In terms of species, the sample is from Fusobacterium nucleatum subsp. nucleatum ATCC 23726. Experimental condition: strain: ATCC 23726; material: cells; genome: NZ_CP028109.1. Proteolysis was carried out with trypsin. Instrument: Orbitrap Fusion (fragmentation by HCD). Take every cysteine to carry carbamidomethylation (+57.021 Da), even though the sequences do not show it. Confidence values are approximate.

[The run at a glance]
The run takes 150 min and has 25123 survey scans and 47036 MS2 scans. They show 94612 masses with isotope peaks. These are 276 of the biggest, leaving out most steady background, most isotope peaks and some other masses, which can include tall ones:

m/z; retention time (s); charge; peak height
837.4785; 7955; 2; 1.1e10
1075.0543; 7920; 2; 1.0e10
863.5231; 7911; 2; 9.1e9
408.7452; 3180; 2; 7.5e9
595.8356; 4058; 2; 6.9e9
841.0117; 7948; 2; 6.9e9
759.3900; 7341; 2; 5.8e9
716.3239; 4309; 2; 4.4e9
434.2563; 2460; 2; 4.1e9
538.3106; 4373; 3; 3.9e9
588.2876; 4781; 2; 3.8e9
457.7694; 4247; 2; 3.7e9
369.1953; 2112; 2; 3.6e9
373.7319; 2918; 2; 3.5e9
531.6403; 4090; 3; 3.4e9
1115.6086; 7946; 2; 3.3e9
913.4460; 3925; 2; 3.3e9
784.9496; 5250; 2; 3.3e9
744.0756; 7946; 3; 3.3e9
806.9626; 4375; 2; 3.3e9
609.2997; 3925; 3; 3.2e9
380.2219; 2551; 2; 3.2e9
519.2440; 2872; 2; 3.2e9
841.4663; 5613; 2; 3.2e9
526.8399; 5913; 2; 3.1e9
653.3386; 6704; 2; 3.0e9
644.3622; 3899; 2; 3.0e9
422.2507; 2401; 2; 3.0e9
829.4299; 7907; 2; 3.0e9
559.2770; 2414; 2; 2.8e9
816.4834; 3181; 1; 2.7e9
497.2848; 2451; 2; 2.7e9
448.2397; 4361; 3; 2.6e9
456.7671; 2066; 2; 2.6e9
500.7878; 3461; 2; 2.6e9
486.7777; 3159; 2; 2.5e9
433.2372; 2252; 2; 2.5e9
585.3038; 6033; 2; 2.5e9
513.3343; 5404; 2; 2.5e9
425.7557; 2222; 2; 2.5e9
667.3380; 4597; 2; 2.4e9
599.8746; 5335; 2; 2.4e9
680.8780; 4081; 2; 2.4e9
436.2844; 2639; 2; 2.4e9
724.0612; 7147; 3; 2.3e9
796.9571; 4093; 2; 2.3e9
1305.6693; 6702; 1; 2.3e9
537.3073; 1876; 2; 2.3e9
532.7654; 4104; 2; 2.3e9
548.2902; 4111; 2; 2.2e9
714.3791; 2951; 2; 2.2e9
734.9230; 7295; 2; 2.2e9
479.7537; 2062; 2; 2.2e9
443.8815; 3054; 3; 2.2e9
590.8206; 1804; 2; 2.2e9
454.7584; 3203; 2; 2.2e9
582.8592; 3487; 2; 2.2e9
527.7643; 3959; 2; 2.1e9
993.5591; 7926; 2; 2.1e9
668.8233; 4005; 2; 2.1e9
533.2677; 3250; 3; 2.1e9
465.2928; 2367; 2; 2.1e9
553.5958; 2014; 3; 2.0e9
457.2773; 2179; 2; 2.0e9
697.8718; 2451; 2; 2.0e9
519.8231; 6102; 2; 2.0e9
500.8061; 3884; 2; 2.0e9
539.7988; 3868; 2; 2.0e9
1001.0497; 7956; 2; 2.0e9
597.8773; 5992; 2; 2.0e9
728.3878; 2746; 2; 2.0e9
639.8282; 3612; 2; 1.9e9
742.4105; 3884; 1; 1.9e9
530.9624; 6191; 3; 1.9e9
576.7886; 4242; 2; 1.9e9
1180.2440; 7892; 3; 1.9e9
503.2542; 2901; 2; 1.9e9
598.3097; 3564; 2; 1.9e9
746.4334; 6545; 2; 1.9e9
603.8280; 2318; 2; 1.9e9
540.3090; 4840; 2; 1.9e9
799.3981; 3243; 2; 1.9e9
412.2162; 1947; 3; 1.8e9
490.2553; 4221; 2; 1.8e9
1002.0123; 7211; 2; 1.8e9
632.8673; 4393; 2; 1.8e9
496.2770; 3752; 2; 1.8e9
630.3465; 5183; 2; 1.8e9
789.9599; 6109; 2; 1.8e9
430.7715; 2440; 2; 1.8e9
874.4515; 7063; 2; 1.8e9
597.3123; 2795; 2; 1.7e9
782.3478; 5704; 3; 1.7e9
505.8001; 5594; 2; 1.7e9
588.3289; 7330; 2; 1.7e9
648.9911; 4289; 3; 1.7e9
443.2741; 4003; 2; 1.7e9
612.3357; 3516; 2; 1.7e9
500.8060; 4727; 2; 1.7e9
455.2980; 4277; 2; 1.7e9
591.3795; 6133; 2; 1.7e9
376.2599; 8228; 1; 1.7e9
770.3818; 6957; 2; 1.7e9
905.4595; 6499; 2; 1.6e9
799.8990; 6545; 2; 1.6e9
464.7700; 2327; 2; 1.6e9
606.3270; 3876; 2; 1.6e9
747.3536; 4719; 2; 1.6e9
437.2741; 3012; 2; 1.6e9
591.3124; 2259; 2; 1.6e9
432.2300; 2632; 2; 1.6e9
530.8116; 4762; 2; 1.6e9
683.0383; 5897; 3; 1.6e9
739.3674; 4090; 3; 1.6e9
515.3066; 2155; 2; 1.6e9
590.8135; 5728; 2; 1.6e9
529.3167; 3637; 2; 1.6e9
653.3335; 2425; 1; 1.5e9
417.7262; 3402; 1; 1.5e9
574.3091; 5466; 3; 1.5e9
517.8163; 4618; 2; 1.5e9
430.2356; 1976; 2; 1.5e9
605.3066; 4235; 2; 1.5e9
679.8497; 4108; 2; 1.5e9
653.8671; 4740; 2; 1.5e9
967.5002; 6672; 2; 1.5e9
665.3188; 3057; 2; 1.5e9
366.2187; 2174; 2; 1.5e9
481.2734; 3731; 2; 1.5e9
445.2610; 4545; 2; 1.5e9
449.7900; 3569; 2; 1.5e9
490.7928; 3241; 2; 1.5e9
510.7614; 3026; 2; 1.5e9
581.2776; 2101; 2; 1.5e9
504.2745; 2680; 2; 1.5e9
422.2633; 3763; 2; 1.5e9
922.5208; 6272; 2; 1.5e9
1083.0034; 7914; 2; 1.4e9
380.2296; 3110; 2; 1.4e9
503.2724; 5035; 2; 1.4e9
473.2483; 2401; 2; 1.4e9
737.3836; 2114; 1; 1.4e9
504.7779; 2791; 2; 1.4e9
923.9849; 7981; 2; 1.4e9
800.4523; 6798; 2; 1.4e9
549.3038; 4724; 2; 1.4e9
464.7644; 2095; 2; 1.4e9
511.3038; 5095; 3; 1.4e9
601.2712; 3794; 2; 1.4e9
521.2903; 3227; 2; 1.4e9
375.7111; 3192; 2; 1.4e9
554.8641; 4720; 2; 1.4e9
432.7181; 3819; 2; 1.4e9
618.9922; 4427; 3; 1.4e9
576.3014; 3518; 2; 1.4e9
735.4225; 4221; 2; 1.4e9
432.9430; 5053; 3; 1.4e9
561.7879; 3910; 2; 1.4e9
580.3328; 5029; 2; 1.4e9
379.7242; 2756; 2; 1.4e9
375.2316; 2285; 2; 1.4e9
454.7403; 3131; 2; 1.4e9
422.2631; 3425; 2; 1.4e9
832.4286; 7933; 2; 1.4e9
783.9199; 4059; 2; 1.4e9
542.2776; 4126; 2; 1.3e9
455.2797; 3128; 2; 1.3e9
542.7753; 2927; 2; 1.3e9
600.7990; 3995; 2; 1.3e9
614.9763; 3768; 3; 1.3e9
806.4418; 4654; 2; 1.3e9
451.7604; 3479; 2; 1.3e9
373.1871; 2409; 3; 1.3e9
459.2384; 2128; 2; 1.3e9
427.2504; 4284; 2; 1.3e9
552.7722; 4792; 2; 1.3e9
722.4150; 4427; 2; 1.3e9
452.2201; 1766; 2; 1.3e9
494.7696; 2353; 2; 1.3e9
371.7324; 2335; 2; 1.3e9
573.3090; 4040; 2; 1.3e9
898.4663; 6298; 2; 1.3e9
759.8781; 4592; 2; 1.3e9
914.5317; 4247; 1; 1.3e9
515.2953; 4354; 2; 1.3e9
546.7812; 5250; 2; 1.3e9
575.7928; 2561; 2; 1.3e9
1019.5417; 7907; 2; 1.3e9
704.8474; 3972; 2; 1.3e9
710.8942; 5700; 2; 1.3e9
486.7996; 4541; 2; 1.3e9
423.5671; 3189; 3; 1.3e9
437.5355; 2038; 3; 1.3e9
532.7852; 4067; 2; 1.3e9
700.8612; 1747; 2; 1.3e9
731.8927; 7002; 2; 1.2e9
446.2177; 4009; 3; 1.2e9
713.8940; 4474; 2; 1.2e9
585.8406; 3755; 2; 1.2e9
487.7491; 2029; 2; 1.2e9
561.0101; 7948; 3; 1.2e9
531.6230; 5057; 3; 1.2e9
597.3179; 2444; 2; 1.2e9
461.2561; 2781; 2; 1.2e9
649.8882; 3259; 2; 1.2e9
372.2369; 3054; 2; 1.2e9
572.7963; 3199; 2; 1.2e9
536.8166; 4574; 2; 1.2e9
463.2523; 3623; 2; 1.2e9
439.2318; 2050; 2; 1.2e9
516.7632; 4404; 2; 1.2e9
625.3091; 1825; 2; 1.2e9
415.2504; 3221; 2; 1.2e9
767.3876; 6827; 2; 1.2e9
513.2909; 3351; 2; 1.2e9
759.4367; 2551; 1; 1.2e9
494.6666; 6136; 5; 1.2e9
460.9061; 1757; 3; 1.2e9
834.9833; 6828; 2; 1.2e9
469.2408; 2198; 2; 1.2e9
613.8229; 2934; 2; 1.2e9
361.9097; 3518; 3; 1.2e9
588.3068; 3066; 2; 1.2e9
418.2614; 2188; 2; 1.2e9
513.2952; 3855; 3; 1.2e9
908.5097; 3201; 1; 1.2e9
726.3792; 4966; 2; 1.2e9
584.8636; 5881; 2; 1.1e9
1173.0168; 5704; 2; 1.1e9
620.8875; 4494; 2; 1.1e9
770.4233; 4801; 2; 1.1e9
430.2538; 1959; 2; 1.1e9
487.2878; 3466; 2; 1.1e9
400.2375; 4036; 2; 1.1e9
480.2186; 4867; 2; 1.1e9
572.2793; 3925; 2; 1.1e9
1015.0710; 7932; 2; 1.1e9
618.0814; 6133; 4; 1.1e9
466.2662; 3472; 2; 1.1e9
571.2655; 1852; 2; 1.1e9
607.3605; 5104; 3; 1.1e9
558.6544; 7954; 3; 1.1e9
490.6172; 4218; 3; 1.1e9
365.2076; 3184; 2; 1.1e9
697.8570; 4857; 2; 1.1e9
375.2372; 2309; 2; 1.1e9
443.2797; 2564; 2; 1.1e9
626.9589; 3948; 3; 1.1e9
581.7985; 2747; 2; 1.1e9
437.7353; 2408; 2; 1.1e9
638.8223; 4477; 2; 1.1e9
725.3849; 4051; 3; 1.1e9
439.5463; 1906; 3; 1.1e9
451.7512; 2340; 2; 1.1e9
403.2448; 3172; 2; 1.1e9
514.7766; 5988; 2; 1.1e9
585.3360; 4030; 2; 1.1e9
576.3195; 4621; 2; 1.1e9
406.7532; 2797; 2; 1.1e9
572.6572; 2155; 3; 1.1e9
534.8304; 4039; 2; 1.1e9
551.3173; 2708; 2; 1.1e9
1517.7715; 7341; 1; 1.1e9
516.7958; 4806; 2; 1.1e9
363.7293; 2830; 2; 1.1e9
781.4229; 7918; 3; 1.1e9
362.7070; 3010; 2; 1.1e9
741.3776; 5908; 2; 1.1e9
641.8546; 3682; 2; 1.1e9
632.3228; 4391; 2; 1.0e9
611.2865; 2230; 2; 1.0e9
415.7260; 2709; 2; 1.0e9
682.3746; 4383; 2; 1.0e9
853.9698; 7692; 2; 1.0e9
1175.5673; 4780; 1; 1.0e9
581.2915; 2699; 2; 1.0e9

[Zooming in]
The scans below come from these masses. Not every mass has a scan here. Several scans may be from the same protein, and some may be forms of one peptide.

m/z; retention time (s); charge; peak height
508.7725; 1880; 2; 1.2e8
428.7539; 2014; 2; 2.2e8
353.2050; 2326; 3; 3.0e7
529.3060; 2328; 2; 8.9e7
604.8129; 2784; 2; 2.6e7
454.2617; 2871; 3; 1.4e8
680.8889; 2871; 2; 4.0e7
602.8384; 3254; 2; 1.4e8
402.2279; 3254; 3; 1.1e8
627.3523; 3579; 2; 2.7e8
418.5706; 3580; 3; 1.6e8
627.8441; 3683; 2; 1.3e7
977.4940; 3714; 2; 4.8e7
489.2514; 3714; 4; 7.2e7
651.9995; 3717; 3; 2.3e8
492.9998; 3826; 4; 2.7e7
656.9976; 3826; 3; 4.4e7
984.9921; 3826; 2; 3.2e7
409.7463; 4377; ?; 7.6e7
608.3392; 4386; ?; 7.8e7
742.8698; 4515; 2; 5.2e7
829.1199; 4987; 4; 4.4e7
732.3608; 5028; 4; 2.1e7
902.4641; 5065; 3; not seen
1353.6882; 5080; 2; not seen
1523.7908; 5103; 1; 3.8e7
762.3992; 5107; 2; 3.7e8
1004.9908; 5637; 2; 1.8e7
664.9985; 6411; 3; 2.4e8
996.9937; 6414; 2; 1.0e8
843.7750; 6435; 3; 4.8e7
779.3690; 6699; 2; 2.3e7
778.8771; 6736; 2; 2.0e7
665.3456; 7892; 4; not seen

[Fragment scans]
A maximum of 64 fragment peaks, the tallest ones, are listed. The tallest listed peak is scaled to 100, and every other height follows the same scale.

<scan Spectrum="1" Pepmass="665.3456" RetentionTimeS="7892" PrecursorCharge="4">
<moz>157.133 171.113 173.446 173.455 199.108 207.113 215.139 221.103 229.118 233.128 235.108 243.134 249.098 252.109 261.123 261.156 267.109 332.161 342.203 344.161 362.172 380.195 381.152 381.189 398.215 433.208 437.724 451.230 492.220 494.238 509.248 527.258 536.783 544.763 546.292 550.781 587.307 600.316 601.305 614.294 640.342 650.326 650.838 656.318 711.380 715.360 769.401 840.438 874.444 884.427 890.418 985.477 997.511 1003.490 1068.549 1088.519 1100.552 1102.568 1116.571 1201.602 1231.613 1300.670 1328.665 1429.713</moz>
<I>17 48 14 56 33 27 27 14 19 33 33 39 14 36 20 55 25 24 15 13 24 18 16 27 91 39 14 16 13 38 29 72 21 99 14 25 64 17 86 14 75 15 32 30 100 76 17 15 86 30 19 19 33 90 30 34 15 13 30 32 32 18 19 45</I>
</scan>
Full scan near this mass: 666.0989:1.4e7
Top hit: TPYAIAYHGNIVEILEYAIEHNK
Match probability: 98%
Explained peaks:
  711.380 y6
  544.763 b10²⁺
  398.215 y3
  1003.490 y8
  874.444 y7
  601.305 b11²⁺
  715.360 b13²⁺
  640.342 y5
  527.258 y4
  261.156 y2
  171.113 a2
  1429.713 b13
  433.208 b4
  243.134 internal EI
  494.238 internal IEHN
  252.109 internal HN
  1088.519 b10
  199.108 b2
  233.128 internal PY-CO
  235.108 internal YA
  1201.602 b11
  650.838 b12²⁺
  1116.571 y9
  509.248 y4-H2O
  207.113 internal YA-CO
  215.139 internal EI-CO
  381.189 y3-NH3
  267.109 internal EH
  332.161 internal PYA
  362.172 b3
  261.123 internal PY
  229.118 internal VE
  985.477 y8-H2O
  380.195 internal IEH
  1300.670 b12
  381.152 internal EHN
  451.230 internal AIEH
  342.203 internal IVE
  249.098 internal EH-H2O
  546.292 b5
  437.724 y7²⁺
  344.161 b3-H2O

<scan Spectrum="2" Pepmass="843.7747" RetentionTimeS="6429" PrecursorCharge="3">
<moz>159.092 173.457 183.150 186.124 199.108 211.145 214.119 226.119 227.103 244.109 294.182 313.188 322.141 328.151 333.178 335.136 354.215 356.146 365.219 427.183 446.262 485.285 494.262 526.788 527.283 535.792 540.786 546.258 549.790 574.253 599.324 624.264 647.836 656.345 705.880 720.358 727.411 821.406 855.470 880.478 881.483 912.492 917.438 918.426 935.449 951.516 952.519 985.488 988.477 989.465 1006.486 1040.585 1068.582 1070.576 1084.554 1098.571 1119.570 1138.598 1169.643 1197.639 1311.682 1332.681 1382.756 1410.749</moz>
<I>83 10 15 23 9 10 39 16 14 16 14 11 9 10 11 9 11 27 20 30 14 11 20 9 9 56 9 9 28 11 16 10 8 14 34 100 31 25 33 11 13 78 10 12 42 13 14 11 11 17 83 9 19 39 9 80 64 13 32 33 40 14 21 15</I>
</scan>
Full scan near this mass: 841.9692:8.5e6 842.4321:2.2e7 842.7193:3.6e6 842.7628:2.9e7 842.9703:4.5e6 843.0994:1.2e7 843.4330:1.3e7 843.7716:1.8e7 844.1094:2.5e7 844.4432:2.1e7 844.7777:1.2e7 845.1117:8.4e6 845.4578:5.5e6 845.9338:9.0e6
Top hit: INTRLEQGWVNVIANTPEEAFK
Match probability: 99%
Explained peaks:
  720.358 y6
  1006.486 y9
  159.092 immonium W
  1098.571 b9
  912.492 b8
  1119.570 y10
  935.449 y8
  1311.682 b11
  1070.576 a9
  214.119 internal VN
  705.880 b12²⁺
  855.470 b7
  1197.639 b10
  1169.643 a10
  727.411 b6
  427.183 internal PEEA
  549.790 b9²⁺
  356.146 internal PEE
  821.406 y7
  186.124 internal VN-CO
  1382.756 a12
  494.262 y4
  365.219 y3
  989.465 y9-NH3
  244.109 internal GW
  599.324 b10²⁺
  1410.749 b12
  656.345 b11²⁺
  227.103 internal PE
  294.182 y2
  1332.681 y12
  918.426 y8-NH3
  574.253 internal PEEAF
  313.188 internal VNV
  988.477 y9-H2O
  485.285 b4
  328.151 internal TPE
  917.438 y8-H2O
  540.786 b9-H2O²⁺
  199.108 internal TP
  647.836 b11-NH3²⁺
Probable co-eluting peptide: YGNPQKPTEYPLWASAYIIADK, 3+, precursor 842.43. Ions: y3 333.178, b3 335.136, y4 446.262, y8 880.478, y9 951.516

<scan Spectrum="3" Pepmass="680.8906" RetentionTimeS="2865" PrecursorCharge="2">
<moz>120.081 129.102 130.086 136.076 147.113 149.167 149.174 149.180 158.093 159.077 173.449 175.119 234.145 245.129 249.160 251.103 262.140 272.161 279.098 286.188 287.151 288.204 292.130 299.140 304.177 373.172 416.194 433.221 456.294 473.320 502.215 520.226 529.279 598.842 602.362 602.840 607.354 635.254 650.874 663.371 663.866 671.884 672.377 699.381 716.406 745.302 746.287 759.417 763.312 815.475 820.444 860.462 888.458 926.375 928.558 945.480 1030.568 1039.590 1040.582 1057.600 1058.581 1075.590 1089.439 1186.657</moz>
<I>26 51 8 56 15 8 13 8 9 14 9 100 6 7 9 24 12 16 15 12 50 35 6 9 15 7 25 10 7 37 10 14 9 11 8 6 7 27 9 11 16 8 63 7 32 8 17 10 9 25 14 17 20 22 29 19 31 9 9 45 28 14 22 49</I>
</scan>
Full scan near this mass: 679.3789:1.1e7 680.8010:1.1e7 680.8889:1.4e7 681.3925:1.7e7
Top hit: FRELVNEGLKR
Match probability: 99%
Explained peaks:
  175.119 y1
  672.377 precursor-NH3²⁺
  287.151 b2-NH3
  1186.657 b10
  1057.600 y9
  473.320 y4
  716.406 y6
  928.558 y8
  120.081 immonium F
  815.475 y7
  416.194 b3-NH3
  888.458 b7
  945.480 b8
  860.462 a7
  304.177 b2
  286.188 y2-NH3
  598.842 y10-NH3²⁺
  759.417 b6
  433.221 b3
  158.093 y1-NH3
  529.279 b4-NH3
  1040.582 y9-NH3
  1039.590 y9-H2O
  671.884 precursor-H2O²⁺
  602.362 y5
  607.354 y10²⁺
  699.381 y6-NH3
  456.294 y4-NH3

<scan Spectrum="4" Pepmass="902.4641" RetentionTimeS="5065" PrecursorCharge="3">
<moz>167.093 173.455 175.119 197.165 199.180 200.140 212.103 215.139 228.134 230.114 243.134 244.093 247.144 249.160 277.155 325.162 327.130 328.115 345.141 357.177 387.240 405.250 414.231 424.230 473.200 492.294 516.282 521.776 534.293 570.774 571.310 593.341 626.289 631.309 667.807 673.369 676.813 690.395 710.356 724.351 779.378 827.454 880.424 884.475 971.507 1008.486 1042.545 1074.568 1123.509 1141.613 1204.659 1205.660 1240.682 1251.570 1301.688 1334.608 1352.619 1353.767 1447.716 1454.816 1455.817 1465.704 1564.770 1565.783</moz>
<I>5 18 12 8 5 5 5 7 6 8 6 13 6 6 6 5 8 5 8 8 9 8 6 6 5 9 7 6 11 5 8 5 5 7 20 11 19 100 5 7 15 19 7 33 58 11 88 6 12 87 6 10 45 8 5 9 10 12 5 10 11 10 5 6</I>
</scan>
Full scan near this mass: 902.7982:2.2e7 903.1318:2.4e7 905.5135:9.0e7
Top hit: KYLENMTQDQTLVVASGHPTGLFR
Match probability: 99%
Explained peaks:
  690.395 y6
  1042.545 y10
  1141.613 y11
  971.507 y9
  1240.682 y12
  884.475 y8
  667.807 b11-H2O²⁺
  676.813 b11²⁺
  827.454 y7
  779.378 b6
  244.093 internal EN
  1123.509 b9
  175.119 y1
  1353.767 y13
  1455.817 y14 M+1
  534.293 b4
  1008.486 b8
  673.369 y6-NH3
  1352.619 b11
  1465.704 b12
  1454.816 y14
  1334.608 b11-H2O
  492.294 y4
  387.240 b3-H2O
  405.250 b3
  327.130 internal TQD-H2O
  571.310 y11²⁺
  230.114 internal TQ
  357.177 internal LEN
  345.141 internal TQD
  1251.570 b10
  880.424 b7
  631.309 b5-NH3
  516.282 b4-H2O
  724.351 b12-H2O²⁺
  215.139 internal TL
  243.134 internal LE
  1565.783 b13 M+1
  277.155 internal YL
  521.776 y10²⁺
  414.231 y7²⁺
  249.160 internal YL-CO
  593.341 y5
  1564.770 b13
  473.200 internal TQDQ
  212.103 internal TQ-H2O
  626.289 b10²⁺

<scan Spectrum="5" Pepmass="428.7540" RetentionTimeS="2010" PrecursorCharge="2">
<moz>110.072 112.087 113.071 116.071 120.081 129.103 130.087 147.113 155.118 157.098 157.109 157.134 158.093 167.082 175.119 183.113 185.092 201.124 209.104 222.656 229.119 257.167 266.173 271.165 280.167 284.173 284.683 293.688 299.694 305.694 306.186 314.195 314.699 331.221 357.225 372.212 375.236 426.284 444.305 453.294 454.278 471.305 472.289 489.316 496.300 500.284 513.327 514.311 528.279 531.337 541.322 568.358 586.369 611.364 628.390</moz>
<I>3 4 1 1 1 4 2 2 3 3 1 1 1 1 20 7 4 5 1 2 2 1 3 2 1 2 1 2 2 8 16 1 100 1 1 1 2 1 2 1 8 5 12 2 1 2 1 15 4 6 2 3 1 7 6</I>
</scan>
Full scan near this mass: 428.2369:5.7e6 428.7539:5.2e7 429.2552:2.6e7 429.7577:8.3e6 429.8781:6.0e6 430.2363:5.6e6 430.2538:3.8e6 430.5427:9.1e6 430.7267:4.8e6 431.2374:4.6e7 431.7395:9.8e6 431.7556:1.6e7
Top hit: LDPSIRR
Match probability: 99%
Explained peaks:
  314.699 y5²⁺
  175.119 y1
  306.186 y5-NH3²⁺
  514.311 y4-NH3
  305.694 y5-H2O²⁺
  454.278 internal PSIR
  611.364 y5-NH3
  531.337 y4
  628.390 y5
  201.124 a2
  112.087 immonium R-NH3
  185.092 internal PS
  157.098 internal PS-CO
  266.173 y4²⁺
  229.119 b2
  444.305 y3
  157.109 y1-H2O
  314.195 y2-NH3
  257.167 y4-H2O²⁺
  513.327 y4-H2O
  357.225 internal SIR
  372.212 y6²⁺
  167.082 internal PS-H2O
  331.221 y2
  158.093 y1-NH3

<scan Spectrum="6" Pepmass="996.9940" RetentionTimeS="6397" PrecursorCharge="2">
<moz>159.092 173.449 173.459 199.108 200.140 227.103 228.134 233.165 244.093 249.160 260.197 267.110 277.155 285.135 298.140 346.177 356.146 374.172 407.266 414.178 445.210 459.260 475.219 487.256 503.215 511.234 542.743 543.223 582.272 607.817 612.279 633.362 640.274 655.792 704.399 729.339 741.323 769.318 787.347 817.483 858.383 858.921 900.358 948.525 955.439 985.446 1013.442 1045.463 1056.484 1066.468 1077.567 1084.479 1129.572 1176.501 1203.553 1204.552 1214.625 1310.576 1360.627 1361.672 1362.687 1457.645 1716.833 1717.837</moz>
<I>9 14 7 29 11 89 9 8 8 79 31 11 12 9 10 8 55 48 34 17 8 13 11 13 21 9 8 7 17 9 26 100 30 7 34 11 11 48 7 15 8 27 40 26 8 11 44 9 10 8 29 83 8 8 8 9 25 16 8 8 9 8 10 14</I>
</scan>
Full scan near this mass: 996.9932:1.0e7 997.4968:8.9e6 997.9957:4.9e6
Top hit: YIPEEFHEMLAPEFLK
Match probability: 99%
Explained peaks:
  633.362 y5
  249.160 a2
  356.146 internal PEE
  374.172 internal EML
  769.318 internal PEEFHE
  407.266 y3
  704.399 y6
  260.197 y2
  640.274 internal PEEFH
  1077.567 y9
  858.921 y14²⁺
  948.525 y8
  1214.625 y10
  503.215 internal PEEF
  414.178 internal EFH
  817.483 y7
  1717.837 y14 M+1
  487.256 internal PEFL
  277.155 b2
  729.339 b12²⁺
  1716.833 y14
  298.140 internal APE
  607.817 y10²⁺
  1045.463 b8
  511.234 internal HEML
  1360.627 b11
  1176.501 b9
  445.210 internal EMLA
  543.223 internal EEFH

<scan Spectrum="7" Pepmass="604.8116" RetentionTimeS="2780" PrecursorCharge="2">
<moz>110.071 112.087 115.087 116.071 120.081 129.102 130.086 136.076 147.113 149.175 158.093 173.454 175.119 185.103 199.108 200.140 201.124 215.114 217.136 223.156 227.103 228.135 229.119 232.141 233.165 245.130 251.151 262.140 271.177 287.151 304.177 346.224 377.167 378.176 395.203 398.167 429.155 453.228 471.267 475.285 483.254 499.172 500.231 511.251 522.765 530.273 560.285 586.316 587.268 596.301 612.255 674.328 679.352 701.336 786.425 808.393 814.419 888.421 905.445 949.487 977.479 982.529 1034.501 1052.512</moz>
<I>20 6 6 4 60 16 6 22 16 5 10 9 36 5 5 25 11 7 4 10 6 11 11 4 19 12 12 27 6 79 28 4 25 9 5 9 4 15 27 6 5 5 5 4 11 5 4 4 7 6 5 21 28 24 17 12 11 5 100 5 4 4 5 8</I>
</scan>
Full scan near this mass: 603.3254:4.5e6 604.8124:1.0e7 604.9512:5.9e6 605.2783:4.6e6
Top hit: FRPEGNIYGR
Match probability: 99%
Explained peaks:
  905.445 y8
  287.151 b2-NH3
  120.081 immonium F
  175.119 y1
  304.177 b2
  679.352 y6
  200.140 internal NI-CO
  701.336 b6
  136.076 immonium Y
  786.425 a7
  453.228 y8²⁺
  808.393 y7
  522.765 y9-NH3²⁺
  814.419 b7
  228.135 internal NI
  158.093 y1-NH3
  398.167 internal PEGN
  378.176 y3-NH3
  215.114 y2-NH3
  227.103 internal PE
  112.087 immonium R-NH3
  596.301 precursor-NH3²⁺
  530.273 b4
  199.108 internal PE-CO
  888.421 y8-NH3
  1034.501 b9
  949.487 a8
  395.203 y3
  511.251 internal PEGNI
  977.479 b8
  232.141 y2

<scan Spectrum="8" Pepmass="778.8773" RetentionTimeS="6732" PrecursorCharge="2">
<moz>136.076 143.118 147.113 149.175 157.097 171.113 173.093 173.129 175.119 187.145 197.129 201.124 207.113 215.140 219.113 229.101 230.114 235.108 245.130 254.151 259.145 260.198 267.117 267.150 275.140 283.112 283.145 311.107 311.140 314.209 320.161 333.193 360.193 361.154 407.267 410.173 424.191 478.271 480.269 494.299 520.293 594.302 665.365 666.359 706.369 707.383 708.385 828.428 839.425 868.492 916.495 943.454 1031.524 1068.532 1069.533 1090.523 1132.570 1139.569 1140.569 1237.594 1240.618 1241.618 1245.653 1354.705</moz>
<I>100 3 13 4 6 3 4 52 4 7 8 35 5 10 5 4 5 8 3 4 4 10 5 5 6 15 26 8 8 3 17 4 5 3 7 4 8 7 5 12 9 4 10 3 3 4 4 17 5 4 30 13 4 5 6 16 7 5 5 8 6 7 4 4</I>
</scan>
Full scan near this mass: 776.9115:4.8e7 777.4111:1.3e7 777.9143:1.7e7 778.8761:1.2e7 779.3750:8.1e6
Top hit: GVYFFDYGNSFLK
Match probability: 99%
Explained peaks:
  136.076 immonium Y
  320.161 b3
  828.428 y7
  1090.523 y9
  943.454 y8
  147.113 y1
  494.299 y4
  260.198 y2
  665.365 y6
  1237.594 y10
  407.267 y3
  157.097 b2
  410.173 internal FFD
Probable co-eluting peptide: M[Oxidation]YLTDPIADMLTR, 2+, precursor 778.38. Ions: y1 175.119, b2 311.107, b3 424.191, y4 520.293, y8 916.495, y9 1031.524, y10 1132.570, y11 1245.653

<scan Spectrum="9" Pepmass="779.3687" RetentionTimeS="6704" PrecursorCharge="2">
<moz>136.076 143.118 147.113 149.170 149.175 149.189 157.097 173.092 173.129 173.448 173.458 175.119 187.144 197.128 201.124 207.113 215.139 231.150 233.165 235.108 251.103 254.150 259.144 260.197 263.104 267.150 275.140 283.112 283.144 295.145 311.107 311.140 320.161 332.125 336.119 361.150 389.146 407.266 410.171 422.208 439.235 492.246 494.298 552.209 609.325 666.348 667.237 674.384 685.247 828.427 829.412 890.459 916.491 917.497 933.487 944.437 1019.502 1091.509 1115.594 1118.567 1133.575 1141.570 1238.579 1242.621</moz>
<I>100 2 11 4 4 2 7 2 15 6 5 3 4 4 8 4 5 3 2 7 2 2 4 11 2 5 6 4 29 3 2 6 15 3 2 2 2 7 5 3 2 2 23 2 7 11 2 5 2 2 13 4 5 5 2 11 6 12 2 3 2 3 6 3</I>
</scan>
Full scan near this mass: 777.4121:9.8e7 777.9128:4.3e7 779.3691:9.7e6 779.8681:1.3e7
Relative to scan 8, the neutral mass is about 0.98 Da heavier. Shared peaks include scan 8's b2, b3, y1, y2, y3 and y4. Moved by the same mass: that scan's y6 to 666.348, y7 to 829.412, y8 to 944.437, y9 to 1091.509, y10 to 1238.579.
Top hit: GVYFFDYGN[Deamidated]SFLK
Match probability: 99%
Explained peaks:
  136.076 immonium Y
  283.144 internal YF-CO
  494.298 y4
  320.161 b3
  829.412 y7
  1091.509 y9
  666.348 y6
  260.197 y2
  944.437 y8
  147.113 y1
  407.266 y3
  609.325 y5
  235.108 internal SF
  157.097 b2
  311.140 internal YF
  1238.579 y10
  267.150 internal FF-CO
  410.171 internal FFD
  207.113 internal SF-CO
  295.145 internal FF
  336.119 internal DYG
  263.104 internal FD

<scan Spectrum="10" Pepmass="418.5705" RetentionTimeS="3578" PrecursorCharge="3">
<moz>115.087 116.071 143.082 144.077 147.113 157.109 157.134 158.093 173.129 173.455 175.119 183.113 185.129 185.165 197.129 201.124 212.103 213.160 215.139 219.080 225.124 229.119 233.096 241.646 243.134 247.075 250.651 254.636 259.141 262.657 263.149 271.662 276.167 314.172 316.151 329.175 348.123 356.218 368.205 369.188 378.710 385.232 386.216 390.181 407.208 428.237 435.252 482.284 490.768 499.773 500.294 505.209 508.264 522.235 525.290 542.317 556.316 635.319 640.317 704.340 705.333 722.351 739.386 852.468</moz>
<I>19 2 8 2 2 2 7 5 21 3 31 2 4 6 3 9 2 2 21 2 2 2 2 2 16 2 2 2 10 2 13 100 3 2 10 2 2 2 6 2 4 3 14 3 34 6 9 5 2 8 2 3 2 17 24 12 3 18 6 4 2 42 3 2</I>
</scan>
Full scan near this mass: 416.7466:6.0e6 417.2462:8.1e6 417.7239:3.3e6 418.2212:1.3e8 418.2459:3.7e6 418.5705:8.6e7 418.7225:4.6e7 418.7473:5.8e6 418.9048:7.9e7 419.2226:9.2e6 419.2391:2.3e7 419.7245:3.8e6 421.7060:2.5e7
Top hit: AALELVDPNRR
Match probability: 99%
Explained peaks:
  271.662 y4²⁺
  175.119 y1
  525.290 y4-NH3
  215.139 internal LE-CO
  115.087 a2
  243.134 internal LE
  263.149 y4-NH3²⁺
  542.317 y4
  435.252 y7²⁺
  143.082 b2
  499.773 y8²⁺
  157.134 internal AL-CO
  368.205 internal PNR
  640.317 y5-NH3
  185.165 internal LV-CO
  428.237 y3-NH3
  158.093 y1-NH3
  185.129 internal AL
  378.710 y6²⁺
  739.386 y6-NH3
  556.316 y9²⁺
  213.160 internal LV
  490.768 y8-H2O²⁺
  314.172 internal ALE
  225.124 internal LE-H2O
  212.103 internal PN
  157.109 y1-H2O
  356.218 internal LEL
  852.468 y7-NH3
  329.175 y5²⁺
Probable co-eluting peptide: ISLDMTR, 2+, precursor 418.22. Ions: b2 201.124, y2 276.167, y3 407.208, y4 522.235, y5 635.319, y6 722.351

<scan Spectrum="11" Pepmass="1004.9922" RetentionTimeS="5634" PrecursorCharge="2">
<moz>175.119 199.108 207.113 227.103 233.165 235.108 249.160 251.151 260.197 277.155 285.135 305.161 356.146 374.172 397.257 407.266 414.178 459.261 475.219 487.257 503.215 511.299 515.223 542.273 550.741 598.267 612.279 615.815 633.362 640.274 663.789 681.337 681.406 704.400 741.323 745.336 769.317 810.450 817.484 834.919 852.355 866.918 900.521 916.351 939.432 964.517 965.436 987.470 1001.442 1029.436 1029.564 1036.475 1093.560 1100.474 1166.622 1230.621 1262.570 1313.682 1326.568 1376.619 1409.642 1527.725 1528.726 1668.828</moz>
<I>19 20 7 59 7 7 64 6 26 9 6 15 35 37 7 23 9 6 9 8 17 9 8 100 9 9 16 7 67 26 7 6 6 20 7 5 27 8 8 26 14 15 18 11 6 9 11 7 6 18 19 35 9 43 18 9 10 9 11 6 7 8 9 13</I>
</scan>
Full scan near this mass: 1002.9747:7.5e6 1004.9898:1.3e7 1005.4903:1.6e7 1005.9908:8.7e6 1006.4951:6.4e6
Against scan 6, the neutral mass is about 16.00 Da heavier. Shared peaks include that scan's b2, y2, y3, y5, y6 and y7. Moved by the same mass, divided by the ion's charge: that scan's b11 to 1376.619, y8 to 964.517, y9 to 1093.560, y10 to 1230.621, y10²⁺ to 615.815.
Top hit: YIPEEFHEM[Oxidation]LAPEFLK
Match probability: 99%
Explained peaks:
  633.362 y5
  249.160 a2
  374.172 internal PEF
  356.146 internal PEE
  769.317 internal PEEFHE
  260.197 y2
  834.919 y14-CH4SO²⁺
  640.274 internal PEEFH
  407.266 y3
  704.400 y6
  1029.564 y9-CH4SO
  900.521 y8-CH4SO
  1166.622 y10-CH4SO
  503.215 internal PEEF
  866.918 y14²⁺
  1668.828 y14-CH4SO
  277.155 b2
  1230.621 y10
  414.178 internal EFH
  964.517 y8
  1093.560 y9
  817.484 y7
  487.257 internal PEFL
  615.815 y10²⁺
  1376.619 b11

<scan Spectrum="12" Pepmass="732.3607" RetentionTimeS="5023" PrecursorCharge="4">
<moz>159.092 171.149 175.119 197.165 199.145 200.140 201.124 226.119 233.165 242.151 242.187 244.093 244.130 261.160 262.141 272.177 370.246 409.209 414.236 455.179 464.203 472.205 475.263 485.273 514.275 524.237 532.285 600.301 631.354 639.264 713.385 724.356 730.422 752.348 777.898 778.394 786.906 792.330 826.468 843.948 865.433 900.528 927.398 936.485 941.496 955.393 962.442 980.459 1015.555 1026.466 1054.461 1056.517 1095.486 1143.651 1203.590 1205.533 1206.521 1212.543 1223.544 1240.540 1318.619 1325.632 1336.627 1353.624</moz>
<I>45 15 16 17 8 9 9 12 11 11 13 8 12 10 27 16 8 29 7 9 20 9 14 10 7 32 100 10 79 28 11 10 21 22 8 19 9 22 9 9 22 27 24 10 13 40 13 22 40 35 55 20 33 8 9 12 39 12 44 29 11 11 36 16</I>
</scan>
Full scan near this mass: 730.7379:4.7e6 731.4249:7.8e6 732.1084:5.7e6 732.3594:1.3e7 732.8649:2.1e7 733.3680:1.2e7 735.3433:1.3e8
Top hit: YQDRDNYVWIQDADKN[Deamidated]GLVVGTQAR with an M+1 precursor
Match probability: 90%
Explained peaks:
  532.285 y5
  631.354 y6
  1054.461 b8
  159.092 immonium W
  1015.555 y10
  955.393 b7
  1026.466 a8
  1240.540 b9
  900.528 y9
  927.398 a7
  792.330 b6
  730.422 y7
  778.394 y15-NH3²⁺
  1353.624 b10
  175.119 y1
  171.149 internal VV-CO
  475.263 y4
  1212.543 a9
  244.130 internal DK
  242.151 internal IQ
  1325.632 a10
  936.485 y17²⁺
  786.906 y15²⁺
  199.145 internal VV
  777.898 y15-H2O²⁺
  244.093 internal QD
  1143.651 y11
  414.236 internal KN[Deamidated]GL
  514.275 y5-H2O

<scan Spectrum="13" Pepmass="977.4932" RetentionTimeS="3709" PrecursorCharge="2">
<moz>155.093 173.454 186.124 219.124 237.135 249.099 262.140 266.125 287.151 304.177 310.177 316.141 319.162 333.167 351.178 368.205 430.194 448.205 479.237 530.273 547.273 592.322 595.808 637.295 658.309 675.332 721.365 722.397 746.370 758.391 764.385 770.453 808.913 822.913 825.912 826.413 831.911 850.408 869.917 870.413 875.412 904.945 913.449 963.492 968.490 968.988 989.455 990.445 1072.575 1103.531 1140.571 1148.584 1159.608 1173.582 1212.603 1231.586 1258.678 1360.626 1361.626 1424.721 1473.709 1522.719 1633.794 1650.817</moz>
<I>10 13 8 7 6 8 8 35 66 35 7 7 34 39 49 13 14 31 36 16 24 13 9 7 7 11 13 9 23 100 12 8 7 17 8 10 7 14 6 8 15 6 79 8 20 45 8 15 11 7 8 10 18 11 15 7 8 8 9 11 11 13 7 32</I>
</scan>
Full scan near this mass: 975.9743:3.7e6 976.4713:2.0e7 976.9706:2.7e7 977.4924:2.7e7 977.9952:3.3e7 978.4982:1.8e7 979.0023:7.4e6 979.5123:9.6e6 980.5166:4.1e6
Relative to scan 7, this peptide measures about 745.36 Da heavier. Shared peaks include that scan's b2 and b4. Moved by the same mass, divided by the ion's charge: that scan's y3 to 1140.571 (y9 here), y6 to 1424.721 (y12 here), y8 to 1650.817 (y14 here), y8²⁺ to 825.912 (y14²⁺ here).
Top hit: FRPEGNIYGRPIDEYK
Match probability: 90%
Explained peaks:
  758.391 b13²⁺
  287.151 b2-NH3
  968.988 precursor-NH3²⁺
  304.177 b2
  1650.817 y14
  746.370 y6-H2O
  968.490 precursor-H2O²⁺
  822.913 b14²⁺
  530.273 b4
  764.385 y6
  1173.582 b10-NH3
  1424.721 y12
  826.413 y14²⁺ M+1
  595.808 b10²⁺
  1140.571 y9
  825.912 y14²⁺
  310.177 y2
  1633.794 y14-NH3
Probable co-eluting peptide: NVHQLEELNEAQVEGDK, 2+, precursor 976.47. Ions: y2 262.140, y3 319.162, b3 351.178, y4 448.205, b4 479.237, y5 547.273, b5 592.322, y6 675.332, b6 721.365, b7 850.408, y8 875.412, b8 963.492, y9 989.455, y11 1231.586, y12 1360.626, y13 1473.709

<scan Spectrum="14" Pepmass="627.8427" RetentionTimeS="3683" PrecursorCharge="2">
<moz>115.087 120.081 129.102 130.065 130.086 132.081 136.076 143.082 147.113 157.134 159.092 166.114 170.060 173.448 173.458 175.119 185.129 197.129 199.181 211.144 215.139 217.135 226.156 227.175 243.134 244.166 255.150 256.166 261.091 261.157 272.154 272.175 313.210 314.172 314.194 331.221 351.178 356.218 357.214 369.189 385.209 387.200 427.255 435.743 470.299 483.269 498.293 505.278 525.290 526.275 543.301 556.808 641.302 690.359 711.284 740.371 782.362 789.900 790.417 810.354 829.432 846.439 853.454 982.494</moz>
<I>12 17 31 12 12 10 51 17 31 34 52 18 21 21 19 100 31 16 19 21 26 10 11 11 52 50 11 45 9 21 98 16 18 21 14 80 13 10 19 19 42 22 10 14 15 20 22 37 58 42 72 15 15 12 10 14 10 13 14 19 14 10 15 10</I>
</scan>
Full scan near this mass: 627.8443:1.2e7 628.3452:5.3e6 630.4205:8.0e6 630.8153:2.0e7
Compared with scan 10, this peptide measures about 0.98 Da heavier. Shared peaks include scan 10's b2 and y1. Moved by the same mass, divided by the ion's charge: scan 10's y4 to 543.301, y7²⁺ to 435.743, y9²⁺ to 556.808.
Top hit: AALELVDPN[Deamidated]RR
Match probability: 99%
Explained peaks:
  175.119 y1
  331.221 y2
  543.301 y4
  525.290 y4-H2O
  256.166 b3
  385.209 b4
  526.275 y4-NH3
  498.293 b5
  314.172 internal ALE
  357.214 a4
  369.189 internal PN[Deamidated]R
  313.210 y2-H2O
  143.082 b2
  470.299 a5
  556.808 y9²⁺
  641.302 y5-NH3
  853.454 y7-NH3
  435.743 y7²⁺
  314.194 y2-NH3
  740.371 y6-NH3
  115.087 a2
  356.218 internal LEL
  427.255 internal ALEL
  982.494 y8-NH3

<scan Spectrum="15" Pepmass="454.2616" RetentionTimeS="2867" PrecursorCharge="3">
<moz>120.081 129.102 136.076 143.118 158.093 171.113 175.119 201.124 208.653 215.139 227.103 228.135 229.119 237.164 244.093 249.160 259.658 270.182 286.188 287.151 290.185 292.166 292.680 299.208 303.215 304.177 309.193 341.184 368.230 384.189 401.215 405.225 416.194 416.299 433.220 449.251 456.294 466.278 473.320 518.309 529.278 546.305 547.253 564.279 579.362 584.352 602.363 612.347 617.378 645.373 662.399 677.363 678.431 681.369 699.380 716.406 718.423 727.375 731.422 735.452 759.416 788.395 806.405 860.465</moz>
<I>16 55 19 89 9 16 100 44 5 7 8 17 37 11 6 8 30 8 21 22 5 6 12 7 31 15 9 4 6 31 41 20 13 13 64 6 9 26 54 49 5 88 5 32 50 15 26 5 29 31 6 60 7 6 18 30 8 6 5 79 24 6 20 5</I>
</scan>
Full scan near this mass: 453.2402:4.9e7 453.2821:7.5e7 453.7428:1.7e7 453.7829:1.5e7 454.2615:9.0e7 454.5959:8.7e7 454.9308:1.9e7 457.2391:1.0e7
Same neutral mass as scan 3, at another charge and at about the same time. The peaks in common include that scan's b2, b3, b6, y1, y4, y5 and y6.
Top hit: FRELVNEGLKR
Match probability: 99%
Explained peaks:
  175.119 y1
  546.305 b4
  433.220 b3
  473.320 y4
  518.309 a4
  645.373 b5
  303.215 y2
  716.406 y6
  617.378 a5
  602.363 y5
  759.416 b6
  287.151 b2-NH3
  286.188 y2-NH3
  405.225 a3
  699.380 y6-NH3
  120.081 immonium F
  584.352 y5-H2O
  304.177 b2
  416.194 b3-NH3
  416.299 y3
  292.680 y5-H2O²⁺
  237.164 y4²⁺
  158.093 y1-NH3
  456.294 y4-NH3
  299.208 internal GLK
  244.093 internal NE
  731.422 a6
  529.278 b4-NH3
  208.653 y3²⁺
Probable co-eluting peptide: GIGVLYKR, 2+, precursor 453.28. Ions: b2 171.113, b3 228.135, y3 466.278, y4 579.362, y5 678.431, y6 735.452

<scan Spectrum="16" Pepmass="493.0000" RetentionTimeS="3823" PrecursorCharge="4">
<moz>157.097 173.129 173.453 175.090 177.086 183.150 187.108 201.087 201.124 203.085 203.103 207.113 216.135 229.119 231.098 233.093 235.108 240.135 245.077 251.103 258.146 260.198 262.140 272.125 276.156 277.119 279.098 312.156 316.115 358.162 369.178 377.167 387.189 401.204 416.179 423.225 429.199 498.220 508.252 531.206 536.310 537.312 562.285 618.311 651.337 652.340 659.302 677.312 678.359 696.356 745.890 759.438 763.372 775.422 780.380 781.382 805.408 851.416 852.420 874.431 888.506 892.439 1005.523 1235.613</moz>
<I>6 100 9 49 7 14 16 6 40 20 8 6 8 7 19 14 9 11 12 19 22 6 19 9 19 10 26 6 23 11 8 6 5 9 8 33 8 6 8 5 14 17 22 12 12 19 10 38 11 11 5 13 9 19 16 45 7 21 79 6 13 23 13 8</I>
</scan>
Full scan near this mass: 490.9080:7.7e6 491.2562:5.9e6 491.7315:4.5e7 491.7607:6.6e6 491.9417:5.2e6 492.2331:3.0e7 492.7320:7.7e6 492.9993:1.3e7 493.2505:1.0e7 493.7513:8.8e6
Top hit: SIYDVGVTEISKN[Deamidated]GKDDK
Match probability: 99%
Explained peaks:
  173.129 a2
  201.124 b2
  677.312 y6
  892.439 y8
  562.285 y5
  258.146 internal GVT
  262.140 y2
  1005.523 y9
  618.311 y11²⁺
  696.356 y13²⁺
  240.135 internal GVT-H2O
  659.302 y6-H2O
  272.125 internal DVG
  1235.613 y11
  416.179 internal N[Deamidated]GKD
  805.408 y7
  377.167 y3
  874.431 y8-H2O
  387.189 internal GVTE
  745.890 y14²⁺

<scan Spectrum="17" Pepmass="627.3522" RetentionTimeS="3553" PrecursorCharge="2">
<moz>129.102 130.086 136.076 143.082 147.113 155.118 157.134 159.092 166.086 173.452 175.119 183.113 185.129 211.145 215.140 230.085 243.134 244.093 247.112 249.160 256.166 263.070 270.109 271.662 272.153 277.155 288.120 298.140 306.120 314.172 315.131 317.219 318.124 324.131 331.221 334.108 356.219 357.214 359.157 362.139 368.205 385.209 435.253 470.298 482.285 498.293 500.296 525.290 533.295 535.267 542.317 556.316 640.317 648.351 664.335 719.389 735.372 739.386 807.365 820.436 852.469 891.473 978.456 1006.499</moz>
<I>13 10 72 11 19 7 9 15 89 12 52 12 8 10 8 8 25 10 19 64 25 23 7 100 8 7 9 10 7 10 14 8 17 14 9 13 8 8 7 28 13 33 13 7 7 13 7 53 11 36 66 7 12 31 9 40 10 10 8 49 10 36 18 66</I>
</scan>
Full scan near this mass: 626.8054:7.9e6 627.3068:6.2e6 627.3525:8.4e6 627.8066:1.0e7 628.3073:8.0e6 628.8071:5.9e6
The same neutral mass as scan 10, at another charge and at about the same time. Shared peaks include scan 10's b2, y1, y4, y7²⁺ and y9²⁺.
Top hit: AALELVDPNRR
Match probability: 99%
Explained peaks:
  542.317 y4
  525.290 y4-NH3
  175.119 y1
  385.209 b4
  256.166 b3
  498.293 b5
  368.205 internal PNR
  435.253 y7²⁺
  640.317 y5-NH3
  143.082 b2
  314.172 internal ALE
  852.469 y7-NH3
  739.386 y6-NH3
  331.221 y2
  356.219 internal LEL
  357.214 a4
  470.298 a5
  556.316 y9²⁺
Probable co-eluting peptide: VM[Oxidation]DATAISLCR, 2+, precursor 626.81. Ions: b2 247.112, b3 362.139, y4 535.267, y5 648.351, y6 719.389, y7 820.436, y8 891.473, y9 1006.499

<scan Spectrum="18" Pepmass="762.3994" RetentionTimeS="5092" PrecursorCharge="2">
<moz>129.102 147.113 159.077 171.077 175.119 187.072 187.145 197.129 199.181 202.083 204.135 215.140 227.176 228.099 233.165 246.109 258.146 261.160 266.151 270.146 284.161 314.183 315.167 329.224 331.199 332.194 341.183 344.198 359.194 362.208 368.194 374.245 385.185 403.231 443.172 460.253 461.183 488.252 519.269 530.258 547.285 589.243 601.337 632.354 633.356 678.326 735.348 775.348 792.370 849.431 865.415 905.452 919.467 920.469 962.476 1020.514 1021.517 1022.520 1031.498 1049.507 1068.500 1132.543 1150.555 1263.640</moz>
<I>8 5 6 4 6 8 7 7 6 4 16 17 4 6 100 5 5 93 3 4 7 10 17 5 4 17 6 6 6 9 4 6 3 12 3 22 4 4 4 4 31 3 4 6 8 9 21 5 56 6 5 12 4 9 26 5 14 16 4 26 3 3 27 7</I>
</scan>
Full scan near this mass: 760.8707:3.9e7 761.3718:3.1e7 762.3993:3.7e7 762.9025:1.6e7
Top hit: LFITSGLGGMSGAQGK
Match probability: 99%
Explained peaks:
  233.165 a2
  261.160 b2
  792.370 y9
  547.285 y6
  1150.555 y13
  962.476 y11
  1049.507 y12
  460.253 y5
  735.348 y8
  332.194 y3
  215.140 internal IT
  315.167 y3-NH3
  204.135 y2
  905.452 y10
  403.231 y4
  314.183 y3-H2O
  678.326 y7
  362.208 internal FIT
  129.102 y1-H2O
  187.145 internal IT-CO
  1263.640 y14
  197.129 internal IT-H2O
  228.099 internal TSG-H2O
  374.245 b3
  359.194 internal ITSG
  344.198 internal FIT-H2O
  775.348 y9-NH3
  258.146 internal SGL
  246.109 internal TSG
  147.113 y1
  1031.498 y12-H2O
  601.337 b6-H2O
  530.258 y6-NH3
  1132.543 y13-H2O
Probable co-eluting peptide: DASNLTATDISAWR, 2+, precursor 760.87. Ions: y1 175.119, b2 187.072, y4 519.269, y5 632.354, y8 919.467, y9 1020.514

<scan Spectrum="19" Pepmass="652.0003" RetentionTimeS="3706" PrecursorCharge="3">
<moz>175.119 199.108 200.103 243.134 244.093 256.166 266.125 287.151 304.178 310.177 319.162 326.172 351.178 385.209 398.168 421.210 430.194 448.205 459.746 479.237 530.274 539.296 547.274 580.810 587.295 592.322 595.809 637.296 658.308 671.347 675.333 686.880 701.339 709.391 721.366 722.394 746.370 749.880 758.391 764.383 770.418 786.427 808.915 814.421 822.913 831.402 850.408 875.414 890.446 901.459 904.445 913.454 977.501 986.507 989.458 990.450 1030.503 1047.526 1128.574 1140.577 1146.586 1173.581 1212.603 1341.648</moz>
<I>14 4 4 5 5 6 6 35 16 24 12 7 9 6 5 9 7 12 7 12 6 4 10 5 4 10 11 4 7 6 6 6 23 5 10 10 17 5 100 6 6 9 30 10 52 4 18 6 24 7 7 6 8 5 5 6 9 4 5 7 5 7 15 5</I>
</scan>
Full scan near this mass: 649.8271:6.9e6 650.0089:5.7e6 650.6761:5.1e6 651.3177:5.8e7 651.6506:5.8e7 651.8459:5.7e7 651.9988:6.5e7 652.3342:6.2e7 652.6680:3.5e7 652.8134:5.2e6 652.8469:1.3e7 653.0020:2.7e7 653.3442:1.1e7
The same neutral mass as scan 13, at another charge and at about the same time. Recurring here: that scan's b2, b4, b10²⁺, b13²⁺, b14²⁺, y2, y6 and y9.
Top hit: FRPEGNIYGRPIDEYK
Match probability: 99%
Explained peaks:
  758.391 b13²⁺
  822.913 b14²⁺
  287.151 b2-NH3
  310.177 y2
  701.339 b6
  746.370 y6-H2O
  304.178 b2
  595.809 b10²⁺
  814.421 b7
  786.427 a7
  421.210 y3-H2O
  977.501 precursor²⁺
  1140.577 y9
  904.445 b15²⁺
  326.172 internal PID
  1173.581 b10-NH3
  530.274 b4
  764.383 y6
  749.880 b13-NH3²⁺
  398.168 internal PEGN
  587.295 b5
Probable co-eluting peptide: NVHQLEELNEAQVEGDK, 3+, precursor 651.32. Ions: y3 319.162, b3 351.178, y4 448.205, b4 479.237, y5 547.274, b5 592.322, y6 675.333, b6 721.366, b7 850.408, y8 875.414, y9 989.458

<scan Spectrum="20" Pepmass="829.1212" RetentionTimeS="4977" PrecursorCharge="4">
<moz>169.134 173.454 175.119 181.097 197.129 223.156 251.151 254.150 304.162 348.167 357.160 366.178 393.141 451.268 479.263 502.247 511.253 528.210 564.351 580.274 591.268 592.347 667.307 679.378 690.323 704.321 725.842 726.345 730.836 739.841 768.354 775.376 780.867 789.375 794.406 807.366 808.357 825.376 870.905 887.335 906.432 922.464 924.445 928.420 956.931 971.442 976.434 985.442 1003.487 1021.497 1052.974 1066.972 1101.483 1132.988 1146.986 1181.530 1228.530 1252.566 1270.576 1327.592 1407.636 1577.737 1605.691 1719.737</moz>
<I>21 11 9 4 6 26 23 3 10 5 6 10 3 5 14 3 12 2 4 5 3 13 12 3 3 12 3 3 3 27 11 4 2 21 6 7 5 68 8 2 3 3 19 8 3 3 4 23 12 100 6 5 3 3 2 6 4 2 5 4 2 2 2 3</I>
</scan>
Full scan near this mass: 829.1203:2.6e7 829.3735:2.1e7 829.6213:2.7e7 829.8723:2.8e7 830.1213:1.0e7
Top hit: HIDLLSDQTSCHAVYDGGYCPVGTSFEER
Match probability: 99%
Explained peaks:
  1021.497 y9
  825.376 y7
  739.841 b13²⁺
  223.156 a2
  985.442 b18²⁺
  251.151 b2
  169.134 internal PV-CO
  789.375 b14²⁺
  924.445 y8
  479.263 b4
  592.347 b5
  1003.487 y9-H2O
  667.307 y5
  511.253 y9²⁺
  704.321 b12²⁺
  768.354 y6
  366.178 b3
  304.162 y2
  175.119 y1
  928.420 b16²⁺
  870.905 b15²⁺
  807.366 y7-H2O
  794.406 b7
  197.129 internal PV
  357.160 internal CPV
  1181.530 y10
  348.167 b3-H2O
  1066.972 b19²⁺
  451.268 a4
  1270.576 b11
  580.274 y4
  564.351 a5
  976.434 b18-H2O²⁺
  254.150 internal PVG
  502.247 y9-H2O²⁺
  956.931 b17²⁺
  922.464 b8
  679.378 b6
  591.268 y10²⁺
  730.836 b13-H2O²⁺
  906.432 y8-H2O
  393.141 internal YDGG
  1577.737 b14
  780.867 b14-NH3²⁺
  1146.986 b20²⁺
  1252.566 b11-H2O
  1407.636 b12

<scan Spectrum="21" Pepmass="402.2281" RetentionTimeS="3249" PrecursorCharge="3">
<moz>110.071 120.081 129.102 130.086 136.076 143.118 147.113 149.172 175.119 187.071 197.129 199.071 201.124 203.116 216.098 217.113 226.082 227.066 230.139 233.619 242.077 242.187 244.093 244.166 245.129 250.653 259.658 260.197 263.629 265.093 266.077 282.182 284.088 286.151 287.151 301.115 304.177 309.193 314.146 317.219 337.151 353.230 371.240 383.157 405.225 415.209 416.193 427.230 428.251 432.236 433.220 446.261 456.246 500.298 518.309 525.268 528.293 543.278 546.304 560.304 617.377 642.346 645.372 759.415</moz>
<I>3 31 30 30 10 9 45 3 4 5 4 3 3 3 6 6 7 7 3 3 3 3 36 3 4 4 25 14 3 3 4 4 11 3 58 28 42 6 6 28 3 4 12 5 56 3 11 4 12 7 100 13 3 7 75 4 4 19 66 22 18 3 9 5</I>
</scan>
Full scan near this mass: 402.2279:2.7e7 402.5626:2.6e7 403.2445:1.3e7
Relative to scan 15, the neutral mass is about 156.10 Da lighter. The peaks in common include scan 15's b2, b3, b4, b5 and b6. Shifted by that mass: scan 15's y2 to 147.113 (y1 here), y3 to 260.197 (y2 here), y4 to 317.219 (y3 here), y5 to 446.261 (y4 here), y6 to 560.304 (y5 here).
Top hit: FRELVNEGLK
Match probability: 99%
Explained peaks:
  433.220 b3
  518.309 a4
  546.304 b4
  287.151 b2-NH3
  405.225 a3
  147.113 y1
  304.177 b2
  244.093 internal NE
  120.081 immonium F
  129.102 y1-H2O
  130.086 y1-NH3
  301.115 internal NEG
  317.219 y3
  560.304 y5
  543.278 y5-NH3
  617.377 a5
  260.197 y2
  446.261 y4
  428.251 y4-H2O
  416.193 b3-NH3
  645.372 b5
  226.082 internal NE-H2O
  217.113 b3²⁺
  216.098 internal NE-CO
  759.415 b6
  187.071 internal EG
  528.293 b4-H2O
  415.209 b3-H2O
  456.246 internal ELVN
  242.187 y2-H2O
  286.151 internal RE
  642.346 y6-NH3

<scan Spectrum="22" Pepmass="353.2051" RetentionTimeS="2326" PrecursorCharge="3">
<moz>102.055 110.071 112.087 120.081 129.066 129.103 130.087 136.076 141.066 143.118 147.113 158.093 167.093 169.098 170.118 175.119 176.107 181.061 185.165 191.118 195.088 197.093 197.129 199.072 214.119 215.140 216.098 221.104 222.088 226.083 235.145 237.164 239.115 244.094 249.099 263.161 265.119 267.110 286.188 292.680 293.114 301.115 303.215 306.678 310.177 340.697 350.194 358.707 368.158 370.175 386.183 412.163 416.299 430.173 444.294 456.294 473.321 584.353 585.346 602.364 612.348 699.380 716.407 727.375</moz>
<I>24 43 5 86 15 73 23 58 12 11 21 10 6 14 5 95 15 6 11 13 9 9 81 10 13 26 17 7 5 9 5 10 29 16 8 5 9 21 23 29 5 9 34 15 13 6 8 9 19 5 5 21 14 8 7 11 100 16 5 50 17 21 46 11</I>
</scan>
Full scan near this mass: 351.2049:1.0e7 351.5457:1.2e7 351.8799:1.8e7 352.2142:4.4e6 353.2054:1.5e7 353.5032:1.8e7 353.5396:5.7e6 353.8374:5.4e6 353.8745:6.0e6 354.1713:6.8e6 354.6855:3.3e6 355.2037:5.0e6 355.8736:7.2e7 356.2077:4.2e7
Relative to scan 15, the neutral mass is about 303.17 Da lighter. The peaks in common include that scan's y1, y2, y3, y4, y4²⁺, y5 and y6.
Top hit: ELVNEGLKR
Match probability: 99%
Explained peaks:
  473.321 y4
  175.119 y1
  602.364 y5
  716.407 y6
  303.215 y2
  292.680 y5-H2O²⁺
  215.140 a2
  102.055 a1
  286.188 y2-NH3
  699.380 y6-NH3
  584.353 y5-H2O
  416.299 y3
  456.294 y4-NH3
  158.093 y1-NH3
  237.164 y4²⁺
  358.707 y6²⁺
  301.115 internal NEG
  350.194 y6-NH3²⁺
  112.087 immonium R-NH3

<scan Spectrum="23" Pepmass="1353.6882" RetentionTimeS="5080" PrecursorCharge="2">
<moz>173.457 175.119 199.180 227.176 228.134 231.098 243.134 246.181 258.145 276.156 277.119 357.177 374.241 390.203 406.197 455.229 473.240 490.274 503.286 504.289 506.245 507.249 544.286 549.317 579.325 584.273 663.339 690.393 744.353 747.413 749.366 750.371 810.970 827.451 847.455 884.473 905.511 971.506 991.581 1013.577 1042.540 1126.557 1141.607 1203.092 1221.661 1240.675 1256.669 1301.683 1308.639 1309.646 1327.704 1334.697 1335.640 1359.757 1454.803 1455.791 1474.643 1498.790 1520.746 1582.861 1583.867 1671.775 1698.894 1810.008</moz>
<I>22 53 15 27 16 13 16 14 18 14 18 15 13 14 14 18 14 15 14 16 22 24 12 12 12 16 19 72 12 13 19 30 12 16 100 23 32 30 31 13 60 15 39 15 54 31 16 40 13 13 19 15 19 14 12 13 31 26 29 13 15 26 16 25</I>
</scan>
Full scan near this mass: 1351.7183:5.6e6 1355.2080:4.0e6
Top hit: KYLENMTQDQTLVVASGHPTGLFR with an M+1 precursor
Match probability: 65%
Alternatives: KYLENMTQDQ[Deamidated]TLVVASGHPTGLFR (confidence 10%); KYLEN[Deamidated]MTQDQTLVVASGHPTGLFR (confidence 10%)
The 1 Da shift has two readings: isotope or deamidation.
Explained peaks (first sequence):
  690.393 y6
  1042.540 y10
  175.119 y1
  1141.607 y11
  1240.675 y12
  971.506 y9
  884.473 y8
  258.145 internal VAS
  827.451 y7
  1583.867 y15 M+1
  357.177 internal LEN
  406.197 internal YLE
  1582.861 y15
  1454.803 y14

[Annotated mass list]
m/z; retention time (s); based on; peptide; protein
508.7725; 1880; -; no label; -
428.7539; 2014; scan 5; LDPSIRR; hutU
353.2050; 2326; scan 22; ELVNEGLKR; hutU
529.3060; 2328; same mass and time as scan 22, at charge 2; ELVNEGLKR; hutU
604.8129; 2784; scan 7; FRPEGNIYGR; hutU
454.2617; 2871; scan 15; FRELVNEGLKR; hutU
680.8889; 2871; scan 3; FRELVNEGLKR; hutU
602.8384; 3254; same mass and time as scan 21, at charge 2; FRELVNEGLK; hutU
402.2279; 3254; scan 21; FRELVNEGLK; hutU
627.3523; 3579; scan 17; AALELVDPNRR; hutU
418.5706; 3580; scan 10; AALELVDPNRR; hutU
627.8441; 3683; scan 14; AALELVDPN[Deamidated]RR; hutU
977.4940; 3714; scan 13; FRPEGNIYGRPIDEYK; hutU
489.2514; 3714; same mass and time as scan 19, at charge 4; FRPEGNIYGRPIDEYK; hutU
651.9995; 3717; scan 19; FRPEGNIYGRPIDEYK; hutU
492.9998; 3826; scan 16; SIYDVGVTEISKN[Deamidated]GKDDK; hutU
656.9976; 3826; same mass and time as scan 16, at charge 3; SIYDVGVTEISKN[Deamidated]GKDDK; hutU
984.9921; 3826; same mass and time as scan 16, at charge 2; SIYDVGVTEISKN[Deamidated]GKDDK; hutU
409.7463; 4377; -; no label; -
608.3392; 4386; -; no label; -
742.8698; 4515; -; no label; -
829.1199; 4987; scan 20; HIDLLSDQTSCHAVYDGGYCPVGTSFEER; hutU
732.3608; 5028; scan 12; YQDRDNYVWIQDADKN[Deamidated]GLVVGTQAR with an M+1 precursor; hutU
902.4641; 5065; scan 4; KYLENMTQDQTLVVASGHPTGLFR; hutU
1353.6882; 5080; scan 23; KYLENMTQDQTLVVASGHPTGLFR with an M+1 precursor (uncertain); hutU
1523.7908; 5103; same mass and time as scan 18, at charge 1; LFITSGLGGMSGAQGK; hutU
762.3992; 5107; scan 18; LFITSGLGGMSGAQGK; hutU
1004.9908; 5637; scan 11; YIPEEFHEM[Oxidation]LAPEFLK; hutU
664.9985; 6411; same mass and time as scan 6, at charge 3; YIPEEFHEMLAPEFLK; hutU
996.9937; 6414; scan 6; YIPEEFHEMLAPEFLK; hutU
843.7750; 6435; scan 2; INTRLEQGWVNVIANTPEEAFK; hutU
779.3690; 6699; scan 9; GVYFFDYGN[Deamidated]SFLK; hutU
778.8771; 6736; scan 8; GVYFFDYGNSFLK; hutU
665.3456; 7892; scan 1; TPYAIAYHGNIVEILEYAIEHNK; hutU

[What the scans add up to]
- Scans 1, 2, 3, 4, 5, 6, 7, 8, 9, 10, 11, 12, 13, 14, 15, 16, 17, 18, 19, 20, 21, 22 and 23: 16 peptides of Urocanate hydratase (hutU, D5RDU2). These scans cover residues 27-33, 56-71, 84-99, 148-171, 251-266, 285-306, 316-367, 378-388, 400-430 and 473-508 of its 673 residues.